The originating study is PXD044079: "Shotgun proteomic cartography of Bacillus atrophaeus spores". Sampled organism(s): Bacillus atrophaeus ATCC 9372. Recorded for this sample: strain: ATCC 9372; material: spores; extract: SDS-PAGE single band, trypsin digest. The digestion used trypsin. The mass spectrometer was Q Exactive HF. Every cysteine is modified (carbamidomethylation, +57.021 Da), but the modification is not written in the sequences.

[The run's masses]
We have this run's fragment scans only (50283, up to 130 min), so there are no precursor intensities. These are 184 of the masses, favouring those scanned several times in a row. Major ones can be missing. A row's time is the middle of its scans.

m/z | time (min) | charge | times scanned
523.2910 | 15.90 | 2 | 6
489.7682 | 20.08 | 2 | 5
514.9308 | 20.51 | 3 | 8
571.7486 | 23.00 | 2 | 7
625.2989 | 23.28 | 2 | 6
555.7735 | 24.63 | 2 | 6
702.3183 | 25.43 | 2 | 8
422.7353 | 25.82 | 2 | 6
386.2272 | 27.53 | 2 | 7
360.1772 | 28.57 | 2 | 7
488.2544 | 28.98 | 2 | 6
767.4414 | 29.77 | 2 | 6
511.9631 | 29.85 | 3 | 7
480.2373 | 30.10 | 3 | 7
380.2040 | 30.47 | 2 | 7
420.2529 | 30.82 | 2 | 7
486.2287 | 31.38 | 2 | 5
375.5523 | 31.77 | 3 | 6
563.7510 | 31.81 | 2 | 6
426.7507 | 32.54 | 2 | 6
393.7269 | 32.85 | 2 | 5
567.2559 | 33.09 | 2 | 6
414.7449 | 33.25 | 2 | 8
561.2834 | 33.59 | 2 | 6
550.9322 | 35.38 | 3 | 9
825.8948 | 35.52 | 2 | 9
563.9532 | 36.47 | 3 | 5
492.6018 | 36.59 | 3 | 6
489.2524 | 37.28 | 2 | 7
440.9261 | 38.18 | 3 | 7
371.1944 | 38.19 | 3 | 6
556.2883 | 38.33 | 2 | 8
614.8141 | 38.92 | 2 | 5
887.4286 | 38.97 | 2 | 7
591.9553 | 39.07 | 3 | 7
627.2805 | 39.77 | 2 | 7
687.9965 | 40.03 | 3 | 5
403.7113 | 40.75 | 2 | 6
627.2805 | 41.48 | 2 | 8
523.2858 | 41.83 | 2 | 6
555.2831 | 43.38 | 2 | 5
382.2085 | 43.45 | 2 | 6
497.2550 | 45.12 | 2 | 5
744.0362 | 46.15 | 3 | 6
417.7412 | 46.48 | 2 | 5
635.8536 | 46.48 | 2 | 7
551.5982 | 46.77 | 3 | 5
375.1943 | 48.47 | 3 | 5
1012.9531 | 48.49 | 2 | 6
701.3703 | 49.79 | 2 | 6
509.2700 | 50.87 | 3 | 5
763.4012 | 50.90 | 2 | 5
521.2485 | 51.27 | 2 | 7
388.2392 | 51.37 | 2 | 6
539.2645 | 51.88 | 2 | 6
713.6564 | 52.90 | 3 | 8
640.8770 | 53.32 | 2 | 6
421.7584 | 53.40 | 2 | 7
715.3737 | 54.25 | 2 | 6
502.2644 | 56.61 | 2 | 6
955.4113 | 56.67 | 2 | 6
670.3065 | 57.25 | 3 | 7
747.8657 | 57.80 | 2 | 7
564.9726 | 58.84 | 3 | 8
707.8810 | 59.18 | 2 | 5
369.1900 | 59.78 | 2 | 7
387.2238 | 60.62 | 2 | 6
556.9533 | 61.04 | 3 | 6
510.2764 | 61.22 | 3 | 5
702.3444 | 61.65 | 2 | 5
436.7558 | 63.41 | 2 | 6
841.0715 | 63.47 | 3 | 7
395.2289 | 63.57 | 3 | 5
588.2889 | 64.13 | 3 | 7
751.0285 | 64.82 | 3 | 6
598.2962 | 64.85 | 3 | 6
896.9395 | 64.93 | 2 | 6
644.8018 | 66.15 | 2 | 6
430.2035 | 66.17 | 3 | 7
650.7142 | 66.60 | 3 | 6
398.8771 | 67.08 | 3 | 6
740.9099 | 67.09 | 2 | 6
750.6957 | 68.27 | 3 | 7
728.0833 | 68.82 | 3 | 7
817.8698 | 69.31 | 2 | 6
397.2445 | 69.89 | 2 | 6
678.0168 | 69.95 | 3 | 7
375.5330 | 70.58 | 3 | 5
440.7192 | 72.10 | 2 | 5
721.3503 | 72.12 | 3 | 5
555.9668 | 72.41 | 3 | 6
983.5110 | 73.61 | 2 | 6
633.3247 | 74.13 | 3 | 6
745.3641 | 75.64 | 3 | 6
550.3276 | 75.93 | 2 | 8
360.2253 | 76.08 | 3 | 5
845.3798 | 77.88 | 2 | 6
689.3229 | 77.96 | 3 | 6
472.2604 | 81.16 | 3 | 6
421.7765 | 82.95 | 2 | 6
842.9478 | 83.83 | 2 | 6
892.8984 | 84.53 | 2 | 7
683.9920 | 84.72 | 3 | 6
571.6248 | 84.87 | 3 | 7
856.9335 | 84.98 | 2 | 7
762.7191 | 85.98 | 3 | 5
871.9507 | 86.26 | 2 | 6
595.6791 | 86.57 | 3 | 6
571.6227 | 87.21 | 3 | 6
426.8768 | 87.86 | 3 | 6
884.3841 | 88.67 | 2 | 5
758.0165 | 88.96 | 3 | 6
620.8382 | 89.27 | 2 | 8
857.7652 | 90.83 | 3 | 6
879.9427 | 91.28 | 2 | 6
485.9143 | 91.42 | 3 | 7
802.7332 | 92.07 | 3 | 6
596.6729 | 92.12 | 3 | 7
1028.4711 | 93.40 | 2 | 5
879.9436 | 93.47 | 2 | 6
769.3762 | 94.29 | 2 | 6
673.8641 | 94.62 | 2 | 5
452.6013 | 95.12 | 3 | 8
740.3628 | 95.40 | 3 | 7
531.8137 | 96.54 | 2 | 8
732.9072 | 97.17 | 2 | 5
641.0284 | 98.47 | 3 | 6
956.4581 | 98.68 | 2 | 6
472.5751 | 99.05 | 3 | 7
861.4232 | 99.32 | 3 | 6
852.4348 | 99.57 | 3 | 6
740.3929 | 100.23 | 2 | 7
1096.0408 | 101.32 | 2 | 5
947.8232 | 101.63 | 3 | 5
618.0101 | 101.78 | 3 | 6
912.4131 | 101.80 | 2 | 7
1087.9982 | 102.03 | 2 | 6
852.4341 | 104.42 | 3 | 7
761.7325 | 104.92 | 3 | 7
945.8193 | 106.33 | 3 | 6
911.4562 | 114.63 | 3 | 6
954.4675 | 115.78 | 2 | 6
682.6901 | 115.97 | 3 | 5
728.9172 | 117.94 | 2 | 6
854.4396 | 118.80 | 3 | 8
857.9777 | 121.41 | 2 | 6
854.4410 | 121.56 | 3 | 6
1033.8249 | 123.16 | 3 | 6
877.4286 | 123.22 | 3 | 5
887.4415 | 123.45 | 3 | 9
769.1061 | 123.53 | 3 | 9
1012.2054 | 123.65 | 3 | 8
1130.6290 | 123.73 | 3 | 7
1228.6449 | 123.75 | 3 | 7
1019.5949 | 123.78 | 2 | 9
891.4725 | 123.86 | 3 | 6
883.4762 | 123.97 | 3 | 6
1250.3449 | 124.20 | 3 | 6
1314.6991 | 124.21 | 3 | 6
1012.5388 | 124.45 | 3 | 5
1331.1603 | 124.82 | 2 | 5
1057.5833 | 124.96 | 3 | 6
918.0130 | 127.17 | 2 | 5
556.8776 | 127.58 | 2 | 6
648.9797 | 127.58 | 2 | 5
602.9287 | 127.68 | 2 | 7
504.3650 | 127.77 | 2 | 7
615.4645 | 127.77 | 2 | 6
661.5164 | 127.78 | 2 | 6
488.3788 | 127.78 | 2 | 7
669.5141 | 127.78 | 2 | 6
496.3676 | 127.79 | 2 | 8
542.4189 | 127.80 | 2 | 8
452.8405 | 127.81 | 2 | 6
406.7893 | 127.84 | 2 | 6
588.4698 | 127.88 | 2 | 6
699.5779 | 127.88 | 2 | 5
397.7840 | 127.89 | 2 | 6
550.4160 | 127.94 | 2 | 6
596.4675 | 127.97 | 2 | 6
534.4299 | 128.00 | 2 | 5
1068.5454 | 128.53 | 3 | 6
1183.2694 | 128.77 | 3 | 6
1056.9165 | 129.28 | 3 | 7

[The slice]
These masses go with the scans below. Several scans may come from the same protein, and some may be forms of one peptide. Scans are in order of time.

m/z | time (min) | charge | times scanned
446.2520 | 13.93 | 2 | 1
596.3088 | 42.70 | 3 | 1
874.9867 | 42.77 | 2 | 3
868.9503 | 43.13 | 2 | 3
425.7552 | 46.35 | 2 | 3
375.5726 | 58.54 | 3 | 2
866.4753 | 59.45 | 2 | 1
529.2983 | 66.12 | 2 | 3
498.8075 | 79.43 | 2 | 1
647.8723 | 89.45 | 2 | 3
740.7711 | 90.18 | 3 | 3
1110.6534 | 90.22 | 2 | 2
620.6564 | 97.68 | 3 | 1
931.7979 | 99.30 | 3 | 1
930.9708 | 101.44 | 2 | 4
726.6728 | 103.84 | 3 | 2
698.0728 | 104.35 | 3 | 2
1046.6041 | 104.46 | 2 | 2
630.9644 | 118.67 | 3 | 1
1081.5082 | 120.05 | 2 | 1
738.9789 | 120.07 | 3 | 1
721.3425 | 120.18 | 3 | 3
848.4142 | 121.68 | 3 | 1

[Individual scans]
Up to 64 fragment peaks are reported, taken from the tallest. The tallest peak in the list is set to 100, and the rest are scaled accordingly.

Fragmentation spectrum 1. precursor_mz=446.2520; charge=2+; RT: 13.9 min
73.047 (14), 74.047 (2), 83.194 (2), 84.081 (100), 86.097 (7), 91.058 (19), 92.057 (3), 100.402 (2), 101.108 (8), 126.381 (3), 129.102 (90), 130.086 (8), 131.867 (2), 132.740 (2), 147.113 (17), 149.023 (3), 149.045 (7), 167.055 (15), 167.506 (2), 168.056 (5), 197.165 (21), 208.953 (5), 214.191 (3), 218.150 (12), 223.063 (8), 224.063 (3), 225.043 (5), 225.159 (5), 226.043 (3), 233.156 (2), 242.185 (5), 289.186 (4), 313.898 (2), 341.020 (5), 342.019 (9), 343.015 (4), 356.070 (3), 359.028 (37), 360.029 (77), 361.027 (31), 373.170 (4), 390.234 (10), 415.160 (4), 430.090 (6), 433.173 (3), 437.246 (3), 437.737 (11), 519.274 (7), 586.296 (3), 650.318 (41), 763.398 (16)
Best match: KIMETAAK
ID confidence: 0.99
Other contenders: nothing close
From: Aldehyde dehydrogenase (BATR1942_08325, A0ABM5LXD2)
Labelled peaks: 84.081 is imm. K-NH3, 86.097 is imm. L/I, 101.108 is a1, 129.102 is y1-H2O, 130.086 is y1-NH3, 147.113 is y1, 214.191 is a2, 218.150 is y2, 225.159 is b2-NH3, 242.185 is b2, 289.186 is y3, 373.170 is internal ETAA, 390.234 is y4, 433.173 is internal META, 437.246 is precursor-H2O++, 437.737 is precursor-NH3++, 519.274 is y5, 586.296 is b5-NH3, 650.318 is y6, 763.398 is y7

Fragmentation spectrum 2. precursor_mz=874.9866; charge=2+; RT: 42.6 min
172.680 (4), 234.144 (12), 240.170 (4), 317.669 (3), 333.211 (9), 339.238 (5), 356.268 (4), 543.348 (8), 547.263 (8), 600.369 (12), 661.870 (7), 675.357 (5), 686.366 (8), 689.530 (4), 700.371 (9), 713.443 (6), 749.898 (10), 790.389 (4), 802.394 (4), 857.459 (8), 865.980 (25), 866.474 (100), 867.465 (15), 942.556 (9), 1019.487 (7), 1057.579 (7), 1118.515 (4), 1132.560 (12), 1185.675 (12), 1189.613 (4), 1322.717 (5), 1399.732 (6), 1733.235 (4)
Best match: QGAGLHKDTQIGPLVSK
ID confidence: 0.99
Other contenders: nothing close
From: Aldehyde dehydrogenase (BATR1942_08325, A0ABM5LXD2)
Labelled peaks: 234.144 is y2, 333.211 is y3, 543.348 is y5, 547.263 is b6-NH3, 600.369 is y6, 661.870 is y12++, 675.357 is b7-NH3, 700.371 is b14-NH3++, 713.443 is y7, 749.898 is b15-NH3++, 790.389 is b8-NH3, 865.980 is precursor-H2O++, 866.474 is precursor-NH3++, 942.556 is y9, 1019.487 is b10-NH3, 1057.579 is y10, 1132.560 is b11-NH3, 1185.675 is y11, 1322.717 is y12, 1399.732 is b14-NH3

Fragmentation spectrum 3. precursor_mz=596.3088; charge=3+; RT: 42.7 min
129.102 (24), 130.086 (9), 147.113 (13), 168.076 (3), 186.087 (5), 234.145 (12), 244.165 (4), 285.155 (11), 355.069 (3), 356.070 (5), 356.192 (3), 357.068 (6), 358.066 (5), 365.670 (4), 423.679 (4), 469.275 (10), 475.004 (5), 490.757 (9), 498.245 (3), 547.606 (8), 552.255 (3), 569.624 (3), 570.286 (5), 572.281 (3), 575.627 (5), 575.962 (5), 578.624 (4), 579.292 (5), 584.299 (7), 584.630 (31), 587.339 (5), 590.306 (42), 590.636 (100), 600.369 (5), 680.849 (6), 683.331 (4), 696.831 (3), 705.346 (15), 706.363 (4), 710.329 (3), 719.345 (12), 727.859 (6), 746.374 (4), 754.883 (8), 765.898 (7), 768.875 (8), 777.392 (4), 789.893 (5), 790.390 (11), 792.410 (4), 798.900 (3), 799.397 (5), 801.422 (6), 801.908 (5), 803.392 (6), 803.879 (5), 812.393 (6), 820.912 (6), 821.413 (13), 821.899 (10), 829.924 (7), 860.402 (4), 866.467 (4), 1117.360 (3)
Relative to scan 2, this peptide measures about 37.95 Da heavier. The peaks in common include that scan's y2 and y6. Moved by the same mass, divided by the ion's charge: that scan's y12++ to 680.849.
Best match: QGAGLHKDTQIGPLVSK with a calcium ion in place of two protons (+37.947 Da) (unlocalised)
ID confidence: 0.90
Other contenders: nothing close
From: Aldehyde dehydrogenase (BATR1942_08325, A0ABM5LXD2)
Labelled peaks: 129.102 is y1-H2O, 130.086 is y1-NH3, 147.113 is y1, 168.076 is b2-H2O, 186.087 is b2, 234.145 is y2, 590.306 is precursor-H2O+++, 590.636 is precursor-NH3+++, 600.369 is y6, 680.849 is y12++, 719.345 is b14-NH3++, 727.859 is b14++, 765.898 is y14++, 768.875 is b15-NH3++, 777.392 is b15++, 792.410 is y15-H2O++, 801.422 is y15++, 812.393 is b16-NH3++, 820.912 is b16++, 821.413 is y16-NH3++, 829.924 is y16++

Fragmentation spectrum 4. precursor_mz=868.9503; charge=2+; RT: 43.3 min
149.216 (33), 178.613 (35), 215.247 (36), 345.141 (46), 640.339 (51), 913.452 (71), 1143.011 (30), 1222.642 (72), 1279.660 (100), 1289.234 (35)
Best match: DTQIGPLVSKEQHER
ID confidence: 0.90
Other contenders: nothing close
From: Aldehyde dehydrogenase (BATR1942_08325, A0ABM5LXD2)
Labelled peaks: 345.141 is b3, 640.339 is y11++, 913.452 is y7, 1222.642 is y10, 1279.660 is y11

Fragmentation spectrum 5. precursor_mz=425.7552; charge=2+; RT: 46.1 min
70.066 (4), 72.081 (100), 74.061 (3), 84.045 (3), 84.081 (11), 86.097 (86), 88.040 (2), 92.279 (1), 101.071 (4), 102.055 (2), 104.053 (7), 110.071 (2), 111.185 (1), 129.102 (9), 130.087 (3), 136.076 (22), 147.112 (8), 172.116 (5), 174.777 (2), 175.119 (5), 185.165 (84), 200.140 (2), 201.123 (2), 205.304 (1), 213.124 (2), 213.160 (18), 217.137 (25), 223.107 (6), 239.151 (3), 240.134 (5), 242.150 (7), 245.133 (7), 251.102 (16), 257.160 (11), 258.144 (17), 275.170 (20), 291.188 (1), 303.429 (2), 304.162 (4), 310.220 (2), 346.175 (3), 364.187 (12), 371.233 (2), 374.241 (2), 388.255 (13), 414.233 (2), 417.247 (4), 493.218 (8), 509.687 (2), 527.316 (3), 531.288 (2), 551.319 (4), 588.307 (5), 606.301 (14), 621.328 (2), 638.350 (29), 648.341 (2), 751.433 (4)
Best match: VLSYIQK
ID confidence: 0.99
Other contenders: nothing close
From: Aldehyde dehydrogenase (BATR1942_08325, A0ABM5LXD2)
Labelled peaks: 72.081 is imm. V, 84.045 is imm. Q-NH3, 84.081 is imm. K-NH3, 86.097 is imm. L/I, 101.071 is imm. Q, 129.102 is y1-H2O, 130.087 is y1-NH3, 136.076 is imm. Y, 147.112 is y1, 185.165 is a2, 201.123 is internal LS, 213.160 is b2, 223.107 is internal SY-CO, 242.150 is internal IQ, 251.102 is internal SY, 257.160 is y2-H2O, 258.144 is y2-NH3, 275.170 is y2, 346.175 is internal LSY-H2O, 364.187 is internal LSY, 388.255 is y3, 551.319 is y4, 621.328 is y5-NH3, 638.350 is y5, 751.433 is y6
Probable co-eluting peptide: KVEGIYGNIER, charge 3, m/z 426.57; its peaks: 175.119 is y1, 304.162 is y2, 414.233 is b4, 417.247 is y3, 527.316 is b5, 531.288 is y4, 588.307 is y5

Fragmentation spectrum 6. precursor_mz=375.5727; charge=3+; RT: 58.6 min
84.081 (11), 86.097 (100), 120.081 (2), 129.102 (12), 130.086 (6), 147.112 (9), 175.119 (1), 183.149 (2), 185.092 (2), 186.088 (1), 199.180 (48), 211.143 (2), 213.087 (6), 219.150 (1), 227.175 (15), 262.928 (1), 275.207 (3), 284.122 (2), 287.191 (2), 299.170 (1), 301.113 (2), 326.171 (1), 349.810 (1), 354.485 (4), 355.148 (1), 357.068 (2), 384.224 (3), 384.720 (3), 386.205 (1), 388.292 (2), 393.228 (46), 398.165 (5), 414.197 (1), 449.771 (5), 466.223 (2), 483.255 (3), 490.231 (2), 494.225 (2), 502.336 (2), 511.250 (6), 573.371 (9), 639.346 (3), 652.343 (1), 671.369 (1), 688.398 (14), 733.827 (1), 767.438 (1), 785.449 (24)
Best match: IILPDANLKK
ID confidence: 0.99
Other contenders: nothing close
From: Aldehyde dehydrogenase (BATR1942_08325, A0ABM5LXD2)
Labelled peaks: 84.081 is imm. K-NH3, 86.097 is imm. L/I, 129.102 is y1-H2O, 130.086 is y1-NH3, 147.112 is y1, 183.149 is internal LP-CO, 185.092 is internal PD-CO, 186.088 is internal AN, 199.180 is a2, 211.143 is internal LP, 213.087 is internal PD, 227.175 is b2, 275.207 is y2, 284.122 is internal PDA, 287.191 is y5++, 299.170 is internal ANL, 301.113 is internal DAN, 326.171 is internal LPD, 384.224 is y7-H2O++, 388.292 is y3, 393.228 is y7++, 398.165 is internal PDAN, 414.197 is internal DANL, 449.771 is y8++, 502.336 is y4, 511.250 is internal PDANL, 573.371 is y5, 639.346 is internal PDANLK, 671.369 is y6-NH3, 688.398 is y6, 767.438 is y7-H2O, 785.449 is y7

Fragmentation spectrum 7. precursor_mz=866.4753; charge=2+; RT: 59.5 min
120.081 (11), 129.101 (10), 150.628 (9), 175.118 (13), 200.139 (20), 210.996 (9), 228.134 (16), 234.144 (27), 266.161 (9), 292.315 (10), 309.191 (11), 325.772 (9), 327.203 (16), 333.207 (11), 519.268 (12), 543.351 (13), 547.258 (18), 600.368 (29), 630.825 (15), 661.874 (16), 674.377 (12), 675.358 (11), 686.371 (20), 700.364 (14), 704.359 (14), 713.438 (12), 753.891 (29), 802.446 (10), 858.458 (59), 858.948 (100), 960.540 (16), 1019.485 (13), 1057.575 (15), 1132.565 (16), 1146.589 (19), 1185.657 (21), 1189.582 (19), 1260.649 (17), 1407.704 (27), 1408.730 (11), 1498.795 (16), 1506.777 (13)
Against scan 2, the neutral mass is about 17.02 Da lighter. The peaks in common include that scan's y2, y3, y5, y6, y7, y10, y11 and y12++.
Best match: (pyro)-QGAGLHKDTQIGPLVSK
ID confidence: 0.99
Other contenders: nothing close
From: Aldehyde dehydrogenase (BATR1942_08325, A0ABM5LXD2)
Labelled peaks: 129.101 is y1-H2O, 234.144 is y2, 333.207 is y3, 519.268 is a6, 543.351 is y5, 547.258 is b6, 600.368 is y6, 661.874 is y12++, 675.358 is b7, 700.364 is b14++, 713.438 is y7, 802.446 is y16-NH3++, 1019.485 is b10, 1057.575 is y10, 1132.565 is b11, 1185.657 is y11, 1189.582 is b12, 1498.795 is b15

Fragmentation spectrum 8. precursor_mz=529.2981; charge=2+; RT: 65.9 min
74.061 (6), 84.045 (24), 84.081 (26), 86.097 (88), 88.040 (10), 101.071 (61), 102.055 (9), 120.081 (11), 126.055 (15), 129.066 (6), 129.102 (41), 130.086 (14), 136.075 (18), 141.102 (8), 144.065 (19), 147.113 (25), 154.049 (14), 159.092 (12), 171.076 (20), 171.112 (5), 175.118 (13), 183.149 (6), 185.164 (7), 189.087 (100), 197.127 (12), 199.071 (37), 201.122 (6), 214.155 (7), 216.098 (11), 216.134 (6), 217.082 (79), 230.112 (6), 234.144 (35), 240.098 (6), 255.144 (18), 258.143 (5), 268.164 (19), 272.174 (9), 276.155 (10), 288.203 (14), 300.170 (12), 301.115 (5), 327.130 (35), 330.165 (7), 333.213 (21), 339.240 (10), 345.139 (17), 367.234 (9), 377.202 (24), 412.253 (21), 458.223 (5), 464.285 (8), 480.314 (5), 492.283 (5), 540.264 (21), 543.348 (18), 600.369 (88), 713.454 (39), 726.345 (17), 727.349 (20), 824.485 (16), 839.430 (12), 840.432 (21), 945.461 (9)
Relative to scan 4, the neutral mass is about 679.30 Da lighter. Shared peaks include scan 4's b3. Shifted by that mass: that scan's y7 to 234.144 (y2 here), y10 to 543.348 (y5 here), y11 to 600.369 (y6 here).
Best match: DTQIGPLVSK
ID confidence: 0.99
Other contenders: nothing close
From: Aldehyde dehydrogenase (BATR1942_08325, A0ABM5LXD2)
Labelled peaks: 74.061 is imm. T, 84.045 is imm. Q-NH3, 84.081 is imm. K-NH3, 86.097 is imm. L/I, 88.040 is a1, 101.071 is imm. Q, 129.102 is y1-H2O, 130.086 is y1-NH3, 147.113 is y1, 171.112 is internal IG, 189.087 is a2, 199.071 is b2-H2O, 216.134 is y2-H2O, 217.082 is b2, 230.112 is internal TQ, 234.144 is y2, 268.164 is internal IGP, 327.130 is b3-H2O, 333.213 is y3, 345.139 is b3, 367.234 is internal GPLV, 412.253 is y8-H2O++, 458.223 is b4, 543.348 is y5, 600.369 is y6, 713.454 is y7, 824.485 is y8-NH3
Probable co-eluting peptide: SELWYTEK, charge 2, m/z 528.26; its peaks: 276.155 is y2, 330.165 is b3, 377.202 is y3, 540.264 is y4, 726.345 is y5, 839.430 is y6

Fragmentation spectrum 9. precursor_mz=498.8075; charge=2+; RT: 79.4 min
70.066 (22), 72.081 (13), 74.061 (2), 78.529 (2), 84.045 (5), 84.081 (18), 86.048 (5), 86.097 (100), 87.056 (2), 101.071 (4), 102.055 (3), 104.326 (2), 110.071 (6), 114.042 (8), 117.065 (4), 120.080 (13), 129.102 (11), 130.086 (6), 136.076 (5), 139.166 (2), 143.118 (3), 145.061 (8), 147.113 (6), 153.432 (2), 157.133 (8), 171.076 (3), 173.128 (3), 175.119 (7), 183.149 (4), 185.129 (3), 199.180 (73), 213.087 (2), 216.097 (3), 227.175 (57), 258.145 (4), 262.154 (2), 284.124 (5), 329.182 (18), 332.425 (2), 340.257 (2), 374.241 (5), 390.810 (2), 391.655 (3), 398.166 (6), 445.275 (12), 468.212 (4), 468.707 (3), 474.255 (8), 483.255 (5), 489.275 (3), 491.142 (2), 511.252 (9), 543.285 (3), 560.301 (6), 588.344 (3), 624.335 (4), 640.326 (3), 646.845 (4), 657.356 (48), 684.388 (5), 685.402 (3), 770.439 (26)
Compared with scan 6, the neutral mass is about 128.10 Da lighter. Recurring here: that scan's b2 and y1. Shifted by that mass, divided by the ion's charge: scan 6's y4 to 374.241 (y3 here), y5 to 445.275 (y4 here), y6 to 560.301 (y5 here), y7 to 657.356 (y6 here), y7++ to 329.182 (y6++ here).
Best match: IILPDANLK
ID confidence: 0.99
Other contenders: nothing close
From: Aldehyde dehydrogenase (BATR1942_08325, A0ABM5LXD2)
Labelled peaks: 70.066 is imm. P, 84.081 is imm. K-NH3, 86.097 is imm. L/I, 87.056 is imm. N, 129.102 is y1-H2O, 130.086 is y1-NH3, 147.113 is y1, 199.180 is a2, 213.087 is internal PD, 227.175 is b2, 284.124 is internal PDA, 329.182 is y6++, 340.257 is b3, 374.241 is y3, 398.166 is internal PDAN, 445.275 is y4, 511.252 is internal PDANL, 543.285 is y5-NH3, 560.301 is y5, 640.326 is y6-NH3, 657.356 is y6, 770.439 is y7

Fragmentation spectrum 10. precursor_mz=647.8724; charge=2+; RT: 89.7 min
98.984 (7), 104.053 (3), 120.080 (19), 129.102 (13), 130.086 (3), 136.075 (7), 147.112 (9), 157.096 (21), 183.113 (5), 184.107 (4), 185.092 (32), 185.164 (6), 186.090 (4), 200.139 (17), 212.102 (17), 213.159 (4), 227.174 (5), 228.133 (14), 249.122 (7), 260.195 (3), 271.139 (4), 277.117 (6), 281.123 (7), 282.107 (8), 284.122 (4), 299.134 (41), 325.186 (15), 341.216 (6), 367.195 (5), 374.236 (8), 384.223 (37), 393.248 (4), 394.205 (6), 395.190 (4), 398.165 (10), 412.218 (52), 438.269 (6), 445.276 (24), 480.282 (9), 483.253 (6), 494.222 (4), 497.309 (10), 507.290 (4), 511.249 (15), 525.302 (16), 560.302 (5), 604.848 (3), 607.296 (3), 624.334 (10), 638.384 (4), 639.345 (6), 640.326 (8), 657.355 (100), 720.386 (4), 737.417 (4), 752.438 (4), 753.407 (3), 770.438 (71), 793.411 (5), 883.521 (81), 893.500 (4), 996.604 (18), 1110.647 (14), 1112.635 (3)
Compared with scan 9, this peptide measures about 298.13 Da heavier. The peaks in common include scan 9's y1, y3, y4, y5, y6 and y7. Shifted by that mass: scan 9's b2 to 525.302 (b5 here), b3 to 638.384 (b6 here).
Best match: SPNIILPDANLK
ID confidence: 0.99
Other contenders: nothing close
From: Aldehyde dehydrogenase (BATR1942_08325, A0ABM5LXD2)
Labelled peaks: 129.102 is y1-H2O, 130.086 is y1-NH3, 147.112 is y1, 157.096 is a2, 184.107 is internal PN-CO, 185.092 is b2, 200.139 is internal NI-CO, 212.102 is internal PN, 227.174 is internal II, 228.133 is internal NI, 260.195 is y2, 271.139 is a3, 281.123 is b3-H2O, 282.107 is b3-NH3, 284.122 is internal PDA, 299.134 is b3, 325.186 is internal PNI, 341.216 is internal NII, 374.236 is y3, 384.223 is a4, 394.205 is b4-H2O, 395.190 is b4-NH3, 398.165 is internal PDAN, 412.218 is b4, 438.269 is internal PNII, 445.276 is y4, 497.309 is a5, 507.290 is b5-H2O, 511.249 is internal PDANL, 525.302 is b5, 560.302 is y5, 638.384 is b6, 639.345 is y6-H2O, 640.326 is y6-NH3, 657.355 is y6, 753.407 is y7-NH3, 770.438 is y7, 883.521 is y8, 996.604 is y9, 1110.647 is y10

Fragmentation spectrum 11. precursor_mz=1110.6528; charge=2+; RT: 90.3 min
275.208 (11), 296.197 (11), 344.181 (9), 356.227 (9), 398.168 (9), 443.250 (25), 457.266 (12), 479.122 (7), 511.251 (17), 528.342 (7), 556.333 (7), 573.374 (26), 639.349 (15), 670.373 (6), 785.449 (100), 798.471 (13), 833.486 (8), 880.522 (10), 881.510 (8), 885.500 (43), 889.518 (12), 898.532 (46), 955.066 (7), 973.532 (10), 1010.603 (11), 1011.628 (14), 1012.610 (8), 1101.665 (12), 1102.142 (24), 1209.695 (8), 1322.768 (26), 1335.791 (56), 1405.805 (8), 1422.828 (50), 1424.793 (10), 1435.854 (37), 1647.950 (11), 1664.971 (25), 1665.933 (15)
Against scan 6, this peptide measures about 1095.59 Da heavier. The peaks in common include scan 6's y2, y5 and y7. Shifted by that mass: that scan's b2 to 1322.768 (b13 here).
Best match: VTLELGGKSPNIILPDANLKK
ID confidence: 0.99
Other contenders: nothing close
From: Aldehyde dehydrogenase (BATR1942_08325, A0ABM5LXD2)
Labelled peaks: 275.208 is y2, 296.197 is b3-H2O, 344.181 is internal TLE, 356.227 is internal NLK, 398.168 is internal PDAN, 443.250 is b4, 457.266 is internal TLEL, 511.251 is internal PDANL, 528.342 is a5, 556.333 is b5, 573.374 is y5, 639.349 is internal PDANLK, 670.373 is b7, 785.449 is y7, 798.471 is b8, 880.522 is y8-H2O, 881.510 is y8-NH3, 885.500 is b9, 889.518 is y17++, 898.532 is y8, 973.532 is b19++, 1010.603 is y19++, 1011.628 is y9, 1101.665 is precursor-H2O++, 1102.142 is precursor-NH3++, 1209.695 is b12, 1322.768 is b13, 1335.791 is y12, 1405.805 is y13-NH3, 1422.828 is y13, 1435.854 is b14, 1647.950 is b16, 1664.971 is y16

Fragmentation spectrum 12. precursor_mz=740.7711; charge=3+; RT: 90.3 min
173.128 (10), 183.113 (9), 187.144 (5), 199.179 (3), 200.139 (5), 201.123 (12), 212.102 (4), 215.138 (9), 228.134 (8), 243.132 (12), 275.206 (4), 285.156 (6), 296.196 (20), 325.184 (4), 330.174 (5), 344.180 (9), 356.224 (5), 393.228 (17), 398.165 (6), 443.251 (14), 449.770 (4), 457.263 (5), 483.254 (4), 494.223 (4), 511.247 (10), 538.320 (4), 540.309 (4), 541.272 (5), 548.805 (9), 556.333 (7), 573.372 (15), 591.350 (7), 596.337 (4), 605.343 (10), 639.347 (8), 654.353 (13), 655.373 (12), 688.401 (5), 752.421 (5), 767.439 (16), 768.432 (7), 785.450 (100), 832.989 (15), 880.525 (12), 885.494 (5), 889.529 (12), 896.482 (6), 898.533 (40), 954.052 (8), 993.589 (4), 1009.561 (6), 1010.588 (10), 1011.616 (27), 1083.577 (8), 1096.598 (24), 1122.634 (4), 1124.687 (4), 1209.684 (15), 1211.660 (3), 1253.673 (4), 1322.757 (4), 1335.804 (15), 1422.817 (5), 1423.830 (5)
The same neutral mass as scan 11, in a different charge state and at about the same time. Shared peaks include that scan's y5, y7, y8, y9, y12, y13, y17++ and y19++.
Best match: VTLELGGKSPNIILPDANLKK
ID confidence: 0.99
Other contenders: nothing close
From: Aldehyde dehydrogenase (BATR1942_08325, A0ABM5LXD2)
Labelled peaks: 173.128 is a2, 183.113 is b2-H2O, 187.144 is internal TL-CO, 200.139 is internal NI-CO, 201.123 is b2, 212.102 is internal PN, 215.138 is internal TL, 228.134 is internal NI, 243.132 is internal LE, 275.206 is y2, 296.196 is b3-H2O, 325.184 is internal PNI, 330.174 is internal GGKS, 344.180 is internal TLE, 393.228 is y7++, 398.165 is internal PDAN, 443.251 is b4, 449.770 is y8++, 457.263 is internal TLEL, 511.247 is internal PDANL, 538.320 is b5-H2O, 548.805 is b11++, 556.333 is b5, 573.372 is y5, 596.337 is b12-H2O++, 605.343 is b12++, 639.347 is internal PDANLK, 688.401 is y6, 767.439 is y7-H2O, 768.432 is y7-NH3, 785.450 is y7, 832.989 is y16++, 880.525 is y8-H2O, 885.494 is b9, 889.529 is y17++, 898.533 is y8, 954.052 is y18++, 1010.588 is y19++, 1011.616 is y9, 1096.598 is b11, 1124.687 is y10, 1209.684 is b12, 1322.757 is b13, 1335.804 is y12, 1422.817 is y13, 1423.830 is y13 iso1

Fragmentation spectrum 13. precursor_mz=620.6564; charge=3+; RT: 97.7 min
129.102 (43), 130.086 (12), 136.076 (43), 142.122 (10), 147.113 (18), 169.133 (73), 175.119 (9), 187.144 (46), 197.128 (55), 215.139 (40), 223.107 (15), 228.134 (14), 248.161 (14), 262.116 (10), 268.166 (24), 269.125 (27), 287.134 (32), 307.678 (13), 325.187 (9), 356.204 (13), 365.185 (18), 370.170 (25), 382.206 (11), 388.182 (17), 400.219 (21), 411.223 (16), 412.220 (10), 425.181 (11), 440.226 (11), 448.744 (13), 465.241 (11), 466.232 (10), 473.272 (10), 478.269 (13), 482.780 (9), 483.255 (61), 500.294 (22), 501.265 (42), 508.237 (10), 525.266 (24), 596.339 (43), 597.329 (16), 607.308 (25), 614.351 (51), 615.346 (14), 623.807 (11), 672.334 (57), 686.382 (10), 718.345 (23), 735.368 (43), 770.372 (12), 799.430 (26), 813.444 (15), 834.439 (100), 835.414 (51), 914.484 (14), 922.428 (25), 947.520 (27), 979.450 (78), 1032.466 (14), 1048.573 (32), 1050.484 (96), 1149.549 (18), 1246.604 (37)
Best match: ITGQTIPVAGSYFNYTK
ID confidence: 0.99
Other contenders: nothing close
From: Aldehyde dehydrogenase (BATR1942_08325, A0ABM5LXD2)
Labelled peaks: 129.102 is y1-H2O, 130.086 is y1-NH3, 136.076 is imm. Y, 147.113 is y1, 187.144 is a2, 197.128 is b2-H2O, 215.139 is b2, 228.134 is internal VAG, 248.161 is y2, 262.116 is internal FN, 268.166 is internal PVA, 269.125 is internal TGQ-H2O, 287.134 is internal TGQ, 325.187 is internal PVAG, 382.206 is b4-H2O, 388.182 is internal TGQT, 400.219 is b4, 411.223 is y3, 412.220 is internal PVAGS, 425.181 is internal YFN, 473.272 is a5, 483.255 is b5-H2O, 501.265 is b5, 508.237 is y4-NH3, 525.266 is y4, 596.339 is b6-H2O, 597.329 is b6-NH3, 614.351 is b6, 623.807 is y11++, 672.334 is y5, 922.428 is y7, 979.450 is y8, 1050.484 is y9, 1149.549 is y10, 1246.604 is y11
Probable co-eluting peptide: AKKDELQTIVQELSMK, charge 3, m/z 621.01; its peaks: 365.185 is y3, 478.269 is y4, 607.308 is y5, 735.368 is y6, 813.444 is b7, 834.439 is y7, 947.520 is y8, 1048.573 is y9

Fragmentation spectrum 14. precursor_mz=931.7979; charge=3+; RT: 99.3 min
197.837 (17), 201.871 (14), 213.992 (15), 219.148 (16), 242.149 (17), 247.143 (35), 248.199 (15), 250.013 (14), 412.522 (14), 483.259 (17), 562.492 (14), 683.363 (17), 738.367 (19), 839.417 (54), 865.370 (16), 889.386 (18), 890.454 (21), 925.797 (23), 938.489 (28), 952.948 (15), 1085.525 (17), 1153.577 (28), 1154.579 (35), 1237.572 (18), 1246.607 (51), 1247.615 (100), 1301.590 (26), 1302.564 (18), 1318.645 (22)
Best match: VFIQKDRYDEVVSEM(ox)VTYAESLR
ID confidence: 0.90
Other contenders: nothing close
From: Aldehyde dehydrogenase (BATR1942_08325, A0ABM5LXD2)
Labelled peaks: 219.148 is a2, 247.143 is b2, 738.367 is y6, 839.417 is y7, 925.797 is precursor-H2O+++, 938.489 is y8, 1085.525 is y9, 1301.590 is y11

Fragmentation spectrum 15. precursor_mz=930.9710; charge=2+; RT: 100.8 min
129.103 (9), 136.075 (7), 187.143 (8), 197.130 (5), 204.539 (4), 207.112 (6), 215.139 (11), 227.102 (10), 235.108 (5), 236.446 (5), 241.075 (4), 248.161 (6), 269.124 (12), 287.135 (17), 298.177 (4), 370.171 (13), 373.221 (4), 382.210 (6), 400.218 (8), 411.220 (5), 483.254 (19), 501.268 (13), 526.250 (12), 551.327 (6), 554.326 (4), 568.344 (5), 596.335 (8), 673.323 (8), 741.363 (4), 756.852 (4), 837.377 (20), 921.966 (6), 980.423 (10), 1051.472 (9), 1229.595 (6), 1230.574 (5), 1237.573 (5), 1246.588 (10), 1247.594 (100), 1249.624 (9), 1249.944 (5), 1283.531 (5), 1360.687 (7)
Compared with scan 13, the neutral mass is about 0.98 Da heavier. Recurring here: that scan's b2, b4, b5, y2 and y3. Shifted by that mass: scan 13's y4 to 526.250, y5 to 673.323, y8 to 980.423, y9 to 1051.472, y11 to 1247.594.
Best match: ITGQTIPVAGSYFN(deam)YTK
ID confidence: 0.99
Other contenders: nothing close
From: Aldehyde dehydrogenase (BATR1942_08325, A0ABM5LXD2)
Labelled peaks: 129.103 is y1-H2O, 136.075 is imm. Y, 187.143 is a2, 197.130 is b2-H2O, 215.139 is b2, 248.161 is y2, 269.124 is internal TGQ-H2O, 287.135 is internal TGQ, 382.210 is b4-H2O, 400.218 is b4, 411.220 is y3, 483.254 is b5-H2O, 501.268 is b5, 526.250 is y4, 596.335 is b6-H2O, 673.323 is y5, 921.966 is precursor-H2O++, 980.423 is y8, 1051.472 is y9, 1229.595 is y11-H2O, 1230.574 is y11-NH3, 1247.594 is y11, 1360.687 is y12

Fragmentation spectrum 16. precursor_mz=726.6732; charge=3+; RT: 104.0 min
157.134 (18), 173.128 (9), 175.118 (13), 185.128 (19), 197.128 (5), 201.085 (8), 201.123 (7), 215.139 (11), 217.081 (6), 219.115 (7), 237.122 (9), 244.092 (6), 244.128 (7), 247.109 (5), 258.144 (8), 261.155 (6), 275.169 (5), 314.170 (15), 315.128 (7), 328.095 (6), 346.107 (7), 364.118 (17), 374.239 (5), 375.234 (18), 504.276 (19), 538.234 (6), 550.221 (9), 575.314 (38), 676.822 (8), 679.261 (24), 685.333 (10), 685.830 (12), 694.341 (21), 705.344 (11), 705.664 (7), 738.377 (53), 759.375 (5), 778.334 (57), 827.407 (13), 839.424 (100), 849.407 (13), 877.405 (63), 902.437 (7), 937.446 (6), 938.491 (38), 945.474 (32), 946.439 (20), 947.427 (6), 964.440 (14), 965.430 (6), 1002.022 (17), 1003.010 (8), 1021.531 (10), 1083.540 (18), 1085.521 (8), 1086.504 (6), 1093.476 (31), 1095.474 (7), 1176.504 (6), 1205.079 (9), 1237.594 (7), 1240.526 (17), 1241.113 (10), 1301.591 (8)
Against scan 14, the neutral mass is about 615.37 Da lighter. Recurring here: scan 14's y6, y7, y8, y9 and y11.
Best match: DRYDEVVSEM(ox)VTYAESLR
ID confidence: 0.99
Other contenders: nothing close
From: Aldehyde dehydrogenase (BATR1942_08325, A0ABM5LXD2)
Labelled peaks: 173.128 is internal VT-CO, 175.118 is y1, 201.085 is internal AE, 201.123 is internal VT, 217.081 is internal SE, 219.115 is internal M(ox)V-CO, 244.128 is y4-NH3++, 247.109 is internal M(ox)V, 346.107 is internal SEM(ox)-H2O, 364.118 is internal SEM(ox), 375.234 is y3, 504.276 is y4, 538.234 is b9-H2O++, 550.221 is b4, 575.314 is y5, 679.261 is b5, 738.377 is y6, 778.334 is b6, 839.424 is y7, 849.407 is a7, 877.405 is b7, 938.491 is y8, 964.440 is b8, 1021.531 is y9-CH4SO, 1085.521 is y9, 1093.476 is b9, 1301.591 is y11

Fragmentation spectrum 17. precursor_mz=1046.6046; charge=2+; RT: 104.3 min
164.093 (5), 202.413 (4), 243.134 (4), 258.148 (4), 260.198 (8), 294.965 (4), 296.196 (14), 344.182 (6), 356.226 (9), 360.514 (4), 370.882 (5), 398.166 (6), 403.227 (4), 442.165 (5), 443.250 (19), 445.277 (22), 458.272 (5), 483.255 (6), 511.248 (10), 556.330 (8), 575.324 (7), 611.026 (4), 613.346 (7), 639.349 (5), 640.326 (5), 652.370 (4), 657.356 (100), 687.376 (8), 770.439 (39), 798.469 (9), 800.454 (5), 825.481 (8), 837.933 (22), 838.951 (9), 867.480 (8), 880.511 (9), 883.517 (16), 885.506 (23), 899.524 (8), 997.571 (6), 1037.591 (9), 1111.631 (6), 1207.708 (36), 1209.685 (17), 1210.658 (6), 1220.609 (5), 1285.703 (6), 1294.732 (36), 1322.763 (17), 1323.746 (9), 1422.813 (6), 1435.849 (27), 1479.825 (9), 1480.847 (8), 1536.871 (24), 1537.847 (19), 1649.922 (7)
Compared with scan 11, the neutral mass is about 128.10 Da lighter. Recurring here: that scan's b4, b5, b8, b9, b12, b13 and b14. Shifted by that mass: that scan's y5 to 445.277 (y4 here), y7 to 657.356 (y6 here), y8 to 770.439 (y7 here), y9 to 883.517 (y8 here), y12 to 1207.708 (y11 here).
Best match: VTLELGGKSPNIILPDANLK
ID confidence: 0.99
Other contenders: nothing close
From: Aldehyde dehydrogenase (BATR1942_08325, A0ABM5LXD2)
Labelled peaks: 243.134 is internal LE, 260.198 is y2, 296.196 is b3-H2O, 344.182 is internal TLE, 356.226 is y3-H2O, 398.166 is internal PDAN, 443.250 is b4, 445.277 is y4, 511.248 is internal PDANL, 556.330 is b5, 639.349 is y6-H2O, 640.326 is y6-NH3, 652.370 is b7-H2O, 657.356 is y6, 770.439 is y7, 798.469 is b8, 825.481 is y16++, 883.517 is y8, 885.506 is b9, 1037.591 is precursor-H2O++, 1207.708 is y11, 1209.685 is b12, 1294.732 is y12, 1322.763 is b13, 1435.849 is b14, 1536.871 is y15
Probable co-eluting peptide: GMLDPEYEEKVIGQVEVR, charge 2, m/z 1046.02; its peaks: 403.227 is y3, 687.376 is y6, 899.524 is y8, 1285.703 is y11

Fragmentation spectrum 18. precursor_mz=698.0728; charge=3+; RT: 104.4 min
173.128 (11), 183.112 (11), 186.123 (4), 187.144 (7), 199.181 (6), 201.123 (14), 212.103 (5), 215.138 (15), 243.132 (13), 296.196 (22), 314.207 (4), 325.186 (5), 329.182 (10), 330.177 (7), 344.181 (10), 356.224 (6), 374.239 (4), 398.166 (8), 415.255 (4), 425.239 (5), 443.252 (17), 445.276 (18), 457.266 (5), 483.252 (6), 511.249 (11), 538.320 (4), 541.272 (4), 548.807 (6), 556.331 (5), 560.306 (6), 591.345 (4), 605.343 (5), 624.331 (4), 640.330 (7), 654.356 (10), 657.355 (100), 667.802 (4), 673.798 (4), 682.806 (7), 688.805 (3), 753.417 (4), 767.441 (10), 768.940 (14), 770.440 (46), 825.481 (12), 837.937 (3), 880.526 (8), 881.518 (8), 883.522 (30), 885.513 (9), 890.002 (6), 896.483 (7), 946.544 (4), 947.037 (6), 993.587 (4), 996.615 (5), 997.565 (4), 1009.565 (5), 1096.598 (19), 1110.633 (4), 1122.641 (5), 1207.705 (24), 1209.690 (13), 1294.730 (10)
Same neutral mass as scan 17, in a different charge state and at about the same time. Recurring here: that scan's b12, y4, y6, y7, y8, y11, y12 and y16++.
Best match: VTLELGGKSPNIILPDANLK
ID confidence: 0.99
Other contenders: nothing close
From: Aldehyde dehydrogenase (BATR1942_08325, A0ABM5LXD2)
Labelled peaks: 173.128 is a2, 183.112 is b2-H2O, 186.123 is internal GK, 187.144 is internal TL-CO, 201.123 is b2, 212.103 is internal PN, 215.138 is internal TL, 243.132 is internal LE, 296.196 is b3-H2O, 314.207 is b3, 325.186 is internal PNI, 329.182 is y6++, 330.177 is internal GGKS, 344.181 is internal TLE, 374.239 is y3, 398.166 is internal PDAN, 415.255 is a4, 425.239 is b4-H2O, 443.252 is b4, 445.276 is y4, 457.266 is internal TLEL, 511.249 is internal PDANL, 538.320 is b5-H2O, 548.807 is b11++, 556.331 is b5, 560.306 is y5, 605.343 is b12++, 640.330 is y6-NH3, 657.355 is y6, 753.417 is y7-NH3, 768.940 is y15++, 770.440 is y7, 825.481 is y16++, 883.522 is y8, 885.513 is b9, 890.002 is y17++, 946.544 is y18++, 947.037 is y18++ iso1, 996.615 is y9, 1096.598 is b11, 1207.705 is y11, 1209.690 is b12, 1294.730 is y12

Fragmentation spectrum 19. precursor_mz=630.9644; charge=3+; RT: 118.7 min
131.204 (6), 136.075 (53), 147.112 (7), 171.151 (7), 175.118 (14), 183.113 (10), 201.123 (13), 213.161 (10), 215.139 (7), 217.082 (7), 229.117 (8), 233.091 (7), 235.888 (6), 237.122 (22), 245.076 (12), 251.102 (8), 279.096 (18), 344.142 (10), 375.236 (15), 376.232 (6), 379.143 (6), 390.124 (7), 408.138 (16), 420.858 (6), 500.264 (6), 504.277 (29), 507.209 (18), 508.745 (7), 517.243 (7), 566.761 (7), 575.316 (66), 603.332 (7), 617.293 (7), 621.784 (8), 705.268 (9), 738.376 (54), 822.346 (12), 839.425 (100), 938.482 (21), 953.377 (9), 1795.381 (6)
Relative to scan 16, this peptide measures about 287.13 Da lighter. The peaks in common include scan 16's y1, y3, y4, y5, y6, y7 and y8.
Best match: YDEVVSEMVTYAESLR
ID confidence: 0.99
Other contenders: nothing close
From: Aldehyde dehydrogenase (BATR1942_08325, A0ABM5LXD2)
Labelled peaks: 136.075 is imm. Y, 175.118 is y1, 183.113 is internal VT-H2O, 201.123 is internal VT, 217.082 is internal SE, 229.117 is internal EV, 245.076 is internal DE, 251.102 is a2, 279.096 is b2, 344.142 is internal DEV, 375.236 is y3, 390.124 is b3-H2O, 408.138 is b3, 504.277 is y4, 507.209 is b4, 575.316 is y5, 738.376 is y6, 822.346 is b7, 839.425 is y7, 938.482 is y8, 953.377 is b8

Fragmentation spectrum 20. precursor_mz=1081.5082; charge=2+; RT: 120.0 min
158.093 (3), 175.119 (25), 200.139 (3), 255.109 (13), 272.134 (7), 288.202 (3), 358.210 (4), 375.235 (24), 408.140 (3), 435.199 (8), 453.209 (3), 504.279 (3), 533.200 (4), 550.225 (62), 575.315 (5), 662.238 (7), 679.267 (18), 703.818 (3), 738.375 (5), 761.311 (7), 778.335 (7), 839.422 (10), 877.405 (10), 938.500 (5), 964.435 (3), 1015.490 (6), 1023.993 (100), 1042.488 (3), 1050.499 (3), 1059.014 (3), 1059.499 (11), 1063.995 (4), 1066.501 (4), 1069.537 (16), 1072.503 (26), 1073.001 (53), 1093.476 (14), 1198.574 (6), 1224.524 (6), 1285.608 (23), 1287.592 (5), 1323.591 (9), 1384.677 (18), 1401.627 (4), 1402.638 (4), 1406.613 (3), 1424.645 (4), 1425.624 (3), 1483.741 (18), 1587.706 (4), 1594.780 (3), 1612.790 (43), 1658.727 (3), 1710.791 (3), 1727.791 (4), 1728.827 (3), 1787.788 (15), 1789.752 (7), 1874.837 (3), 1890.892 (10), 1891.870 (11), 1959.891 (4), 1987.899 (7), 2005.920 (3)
Relative to scan 16, the neutral mass is about 16.00 Da lighter. Recurring here: that scan's b9, y1, y3, y4, y5, y6, y7 and y8. Shifted by that mass: scan 16's y9 to 1069.537, y11 to 1285.608.
Best match: DRYDEVVSEMVTYAESLR
ID confidence: 0.99
Other contenders: nothing close
From: Aldehyde dehydrogenase (BATR1942_08325, A0ABM5LXD2)
Labelled peaks: 158.093 is y1-NH3, 175.119 is y1, 255.109 is b2-NH3, 272.134 is b2, 288.202 is y2, 358.210 is y3-NH3, 375.235 is y3, 408.140 is internal YDE, 435.199 is b3, 504.279 is y4, 533.200 is b4-NH3, 550.225 is b4, 575.315 is y5, 662.238 is b5-NH3, 679.267 is b5, 703.818 is b12-H2O++, 738.375 is y6, 761.311 is b6-NH3, 778.335 is b6, 839.422 is y7, 877.405 is b7, 938.500 is y8, 964.435 is b8, 1015.490 is y17-NH3++, 1023.993 is y17++, 1069.537 is y9, 1072.503 is precursor-H2O++, 1073.001 is precursor-NH3++, 1093.476 is b9, 1198.574 is y10, 1224.524 is b10, 1285.608 is y11, 1323.591 is b11, 1384.677 is y12, 1406.613 is b12-H2O, 1424.645 is b12, 1483.741 is y13, 1587.706 is b13, 1594.780 is y14-H2O, 1612.790 is y14, 1658.727 is b14, 1710.791 is y15-NH3, 1727.791 is y15, 1787.788 is b15, 1874.837 is b16, 1890.892 is y16, 1959.891 is a17, 1987.899 is b17

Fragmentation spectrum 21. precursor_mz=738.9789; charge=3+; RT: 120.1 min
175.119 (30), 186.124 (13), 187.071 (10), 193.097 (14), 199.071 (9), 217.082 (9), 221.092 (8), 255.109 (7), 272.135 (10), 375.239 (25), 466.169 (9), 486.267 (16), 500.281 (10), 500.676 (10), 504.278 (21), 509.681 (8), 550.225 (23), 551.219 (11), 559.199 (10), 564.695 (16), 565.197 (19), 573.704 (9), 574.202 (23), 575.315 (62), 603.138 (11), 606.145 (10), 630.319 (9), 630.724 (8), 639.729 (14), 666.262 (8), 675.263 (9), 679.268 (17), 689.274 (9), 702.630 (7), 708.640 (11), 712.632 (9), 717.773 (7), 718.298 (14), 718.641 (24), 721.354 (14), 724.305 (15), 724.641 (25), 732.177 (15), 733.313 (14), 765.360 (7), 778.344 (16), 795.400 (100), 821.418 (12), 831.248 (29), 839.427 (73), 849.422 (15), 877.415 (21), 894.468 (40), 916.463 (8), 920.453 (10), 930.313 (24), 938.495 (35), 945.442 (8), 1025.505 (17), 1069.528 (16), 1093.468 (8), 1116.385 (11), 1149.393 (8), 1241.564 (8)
Relative to scan 20, this peptide measures about 52.91 Da heavier. Recurring here: that scan's b4, y1, y3, y4, y5, y7, y8 and y9. Moved by the same mass: that scan's b5 to 732.177, b6 to 831.248, b7 to 930.313.
Best match: DRYDEVVSEMVTYAESLR with an iron(III) ion in place of three protons (+52.911 Da) (unlocalised)
ID confidence: 0.90
Other contenders: nothing close
From: Aldehyde dehydrogenase (BATR1942_08325, A0ABM5LXD2)
Labelled peaks: 175.119 is y1, 199.071 is internal SE-H2O, 217.082 is internal SE, 255.109 is b2-NH3, 272.135 is b2, 375.239 is y3, 486.267 is y4-H2O, 504.278 is y4, 550.225 is b4, 564.695 is b9-H2O++, 565.197 is b9-H2O++ iso1, 573.704 is b9++, 575.315 is y5, 721.354 is y6-NH3, 732.177 is b5, 821.418 is y7-H2O, 831.248 is b6, 839.427 is y7, 930.313 is b7, 938.495 is y8, 1069.528 is y9

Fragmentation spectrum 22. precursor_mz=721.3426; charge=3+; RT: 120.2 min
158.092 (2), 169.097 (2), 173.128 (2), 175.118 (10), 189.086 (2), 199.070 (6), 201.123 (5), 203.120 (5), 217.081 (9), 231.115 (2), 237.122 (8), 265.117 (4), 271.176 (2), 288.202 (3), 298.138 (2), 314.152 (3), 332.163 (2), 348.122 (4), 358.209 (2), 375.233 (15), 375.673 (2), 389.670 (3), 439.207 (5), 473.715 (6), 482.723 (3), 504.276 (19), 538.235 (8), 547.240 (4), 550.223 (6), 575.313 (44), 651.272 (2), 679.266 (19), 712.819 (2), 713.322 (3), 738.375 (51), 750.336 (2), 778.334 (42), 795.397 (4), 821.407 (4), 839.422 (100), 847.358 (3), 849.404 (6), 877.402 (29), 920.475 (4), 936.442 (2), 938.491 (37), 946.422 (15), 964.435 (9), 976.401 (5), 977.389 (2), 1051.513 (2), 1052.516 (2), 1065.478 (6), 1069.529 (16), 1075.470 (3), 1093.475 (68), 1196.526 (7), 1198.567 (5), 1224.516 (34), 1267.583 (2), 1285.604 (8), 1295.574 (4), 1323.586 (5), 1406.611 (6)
Same neutral mass as scan 20, in a different charge state and at about the same time. Shared peaks include scan 20's y4, y5, y6, y7, y8, y9, y10 and y11.
Best match: DRYDEVVSEMVTYAESLR
ID confidence: 0.99
Other contenders: nothing close
From: Aldehyde dehydrogenase (BATR1942_08325, A0ABM5LXD2)
Labelled peaks: 158.092 is y1-NH3, 173.128 is internal VT-CO, 175.118 is y1, 189.086 is internal SE-CO, 199.070 is internal SE-H2O, 201.123 is internal VT, 203.120 is internal MV-CO, 217.081 is internal SE, 231.115 is internal MV, 237.122 is internal TY-CO, 265.117 is internal TY, 271.176 is y2-NH3, 288.202 is y2, 314.152 is internal MVT-H2O, 332.163 is internal MVT, 348.122 is internal SEM, 358.209 is y3-NH3, 375.233 is y3, 389.670 is b6++, 439.207 is b7++, 473.715 is b8-H2O++, 482.723 is b8++, 504.276 is y4, 538.235 is b9-H2O++, 547.240 is b9++, 550.223 is b4, 575.313 is y5, 651.272 is a5, 679.266 is b5, 712.819 is b12++, 713.322 is b12++ iso1, 738.375 is y6, 750.336 is a6, 778.334 is b6, 821.407 is y7-H2O, 839.422 is y7, 849.404 is a7, 877.402 is b7, 920.475 is y8-H2O, 936.442 is a8, 938.491 is y8, 946.422 is b8-H2O, 964.435 is b8, 1051.513 is y9-H2O, 1052.516 is y9-H2O iso1, 1065.478 is a9, 1069.529 is y9, 1075.470 is b9-H2O, 1093.475 is b9, 1196.526 is a10, 1198.567 is y10, 1224.516 is b10, 1267.583 is y11-H2O, 1285.604 is y11, 1323.586 is b11, 1406.611 is b12-H2O

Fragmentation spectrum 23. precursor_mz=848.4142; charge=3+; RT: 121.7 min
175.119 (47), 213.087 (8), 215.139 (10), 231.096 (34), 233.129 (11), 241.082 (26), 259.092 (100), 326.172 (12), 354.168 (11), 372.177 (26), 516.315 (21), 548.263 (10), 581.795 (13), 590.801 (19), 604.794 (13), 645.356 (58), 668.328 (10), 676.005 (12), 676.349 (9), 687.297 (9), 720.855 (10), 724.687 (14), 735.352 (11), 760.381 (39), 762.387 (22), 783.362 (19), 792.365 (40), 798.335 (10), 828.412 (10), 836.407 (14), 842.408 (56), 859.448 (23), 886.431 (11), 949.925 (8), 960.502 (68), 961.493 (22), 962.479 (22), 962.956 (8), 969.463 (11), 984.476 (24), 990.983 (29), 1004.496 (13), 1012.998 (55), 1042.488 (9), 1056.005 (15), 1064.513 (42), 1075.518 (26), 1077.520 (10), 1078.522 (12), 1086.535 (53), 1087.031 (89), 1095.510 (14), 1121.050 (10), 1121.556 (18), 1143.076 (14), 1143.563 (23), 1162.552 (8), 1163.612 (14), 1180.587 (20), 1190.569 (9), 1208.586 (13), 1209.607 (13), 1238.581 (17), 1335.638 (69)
Best match: none found

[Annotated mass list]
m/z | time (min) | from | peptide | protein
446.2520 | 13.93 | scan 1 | KIMETAAK | Aldehyde dehydrogenase (A0ABM5LXD2)
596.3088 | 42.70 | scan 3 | QGAGLHKDTQIGPLVSK with a calcium ion in place of two protons (+37.947 Da); the site is not settled | Aldehyde dehydrogenase (A0ABM5LXD2)
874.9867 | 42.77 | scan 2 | QGAGLHKDTQIGPLVSK | Aldehyde dehydrogenase (A0ABM5LXD2)
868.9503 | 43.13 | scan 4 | DTQIGPLVSKEQHER | Aldehyde dehydrogenase (A0ABM5LXD2)
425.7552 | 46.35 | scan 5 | VLSYIQK | Aldehyde dehydrogenase (A0ABM5LXD2)
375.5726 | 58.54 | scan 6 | IILPDANLKK | Aldehyde dehydrogenase (A0ABM5LXD2)
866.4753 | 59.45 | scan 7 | (pyro)-QGAGLHKDTQIGPLVSK | Aldehyde dehydrogenase (A0ABM5LXD2)
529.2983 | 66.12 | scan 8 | DTQIGPLVSK | Aldehyde dehydrogenase (A0ABM5LXD2)
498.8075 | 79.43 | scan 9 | IILPDANLK | Aldehyde dehydrogenase (A0ABM5LXD2)
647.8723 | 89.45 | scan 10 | SPNIILPDANLK | Aldehyde dehydrogenase (A0ABM5LXD2)
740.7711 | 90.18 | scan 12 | VTLELGGKSPNIILPDANLKK | Aldehyde dehydrogenase (A0ABM5LXD2)
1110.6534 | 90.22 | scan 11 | VTLELGGKSPNIILPDANLKK | Aldehyde dehydrogenase (A0ABM5LXD2)
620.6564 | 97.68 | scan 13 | ITGQTIPVAGSYFNYTK | Aldehyde dehydrogenase (A0ABM5LXD2)
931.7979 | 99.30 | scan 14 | VFIQKDRYDEVVSEM(ox)VTYAESLR | Aldehyde dehydrogenase (A0ABM5LXD2)
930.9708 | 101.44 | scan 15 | ITGQTIPVAGSYFN(deam)YTK | Aldehyde dehydrogenase (A0ABM5LXD2)
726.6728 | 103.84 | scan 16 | DRYDEVVSEM(ox)VTYAESLR | Aldehyde dehydrogenase (A0ABM5LXD2)
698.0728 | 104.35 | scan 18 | VTLELGGKSPNIILPDANLK | Aldehyde dehydrogenase (A0ABM5LXD2)
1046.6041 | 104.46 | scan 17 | VTLELGGKSPNIILPDANLK | Aldehyde dehydrogenase (A0ABM5LXD2)
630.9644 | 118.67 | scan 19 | YDEVVSEMVTYAESLR | Aldehyde dehydrogenase (A0ABM5LXD2)
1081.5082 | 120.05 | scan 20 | DRYDEVVSEMVTYAESLR | Aldehyde dehydrogenase (A0ABM5LXD2)
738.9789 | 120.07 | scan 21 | DRYDEVVSEMVTYAESLR and an iron(III) ion in place of three protons (+52.911 Da), position not fixed by the fragments | Aldehyde dehydrogenase (A0ABM5LXD2)
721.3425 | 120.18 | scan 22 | DRYDEVVSEMVTYAESLR | Aldehyde dehydrogenase (A0ABM5LXD2)
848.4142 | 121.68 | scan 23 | no label | -

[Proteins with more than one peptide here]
- Scans 1, 2, 3, 4, 5, 6, 7, 8, 9, 10, 11, 12, 13, 14, 15, 16, 17, 18, 19, 20, 21 and 22: 14 peptides of Aldehyde dehydrogenase (BATR1942_08325, A0ABM5LXD2). These scans cover residues 138-154, 251-258, 263-283 and 306-357 of its 495 residues.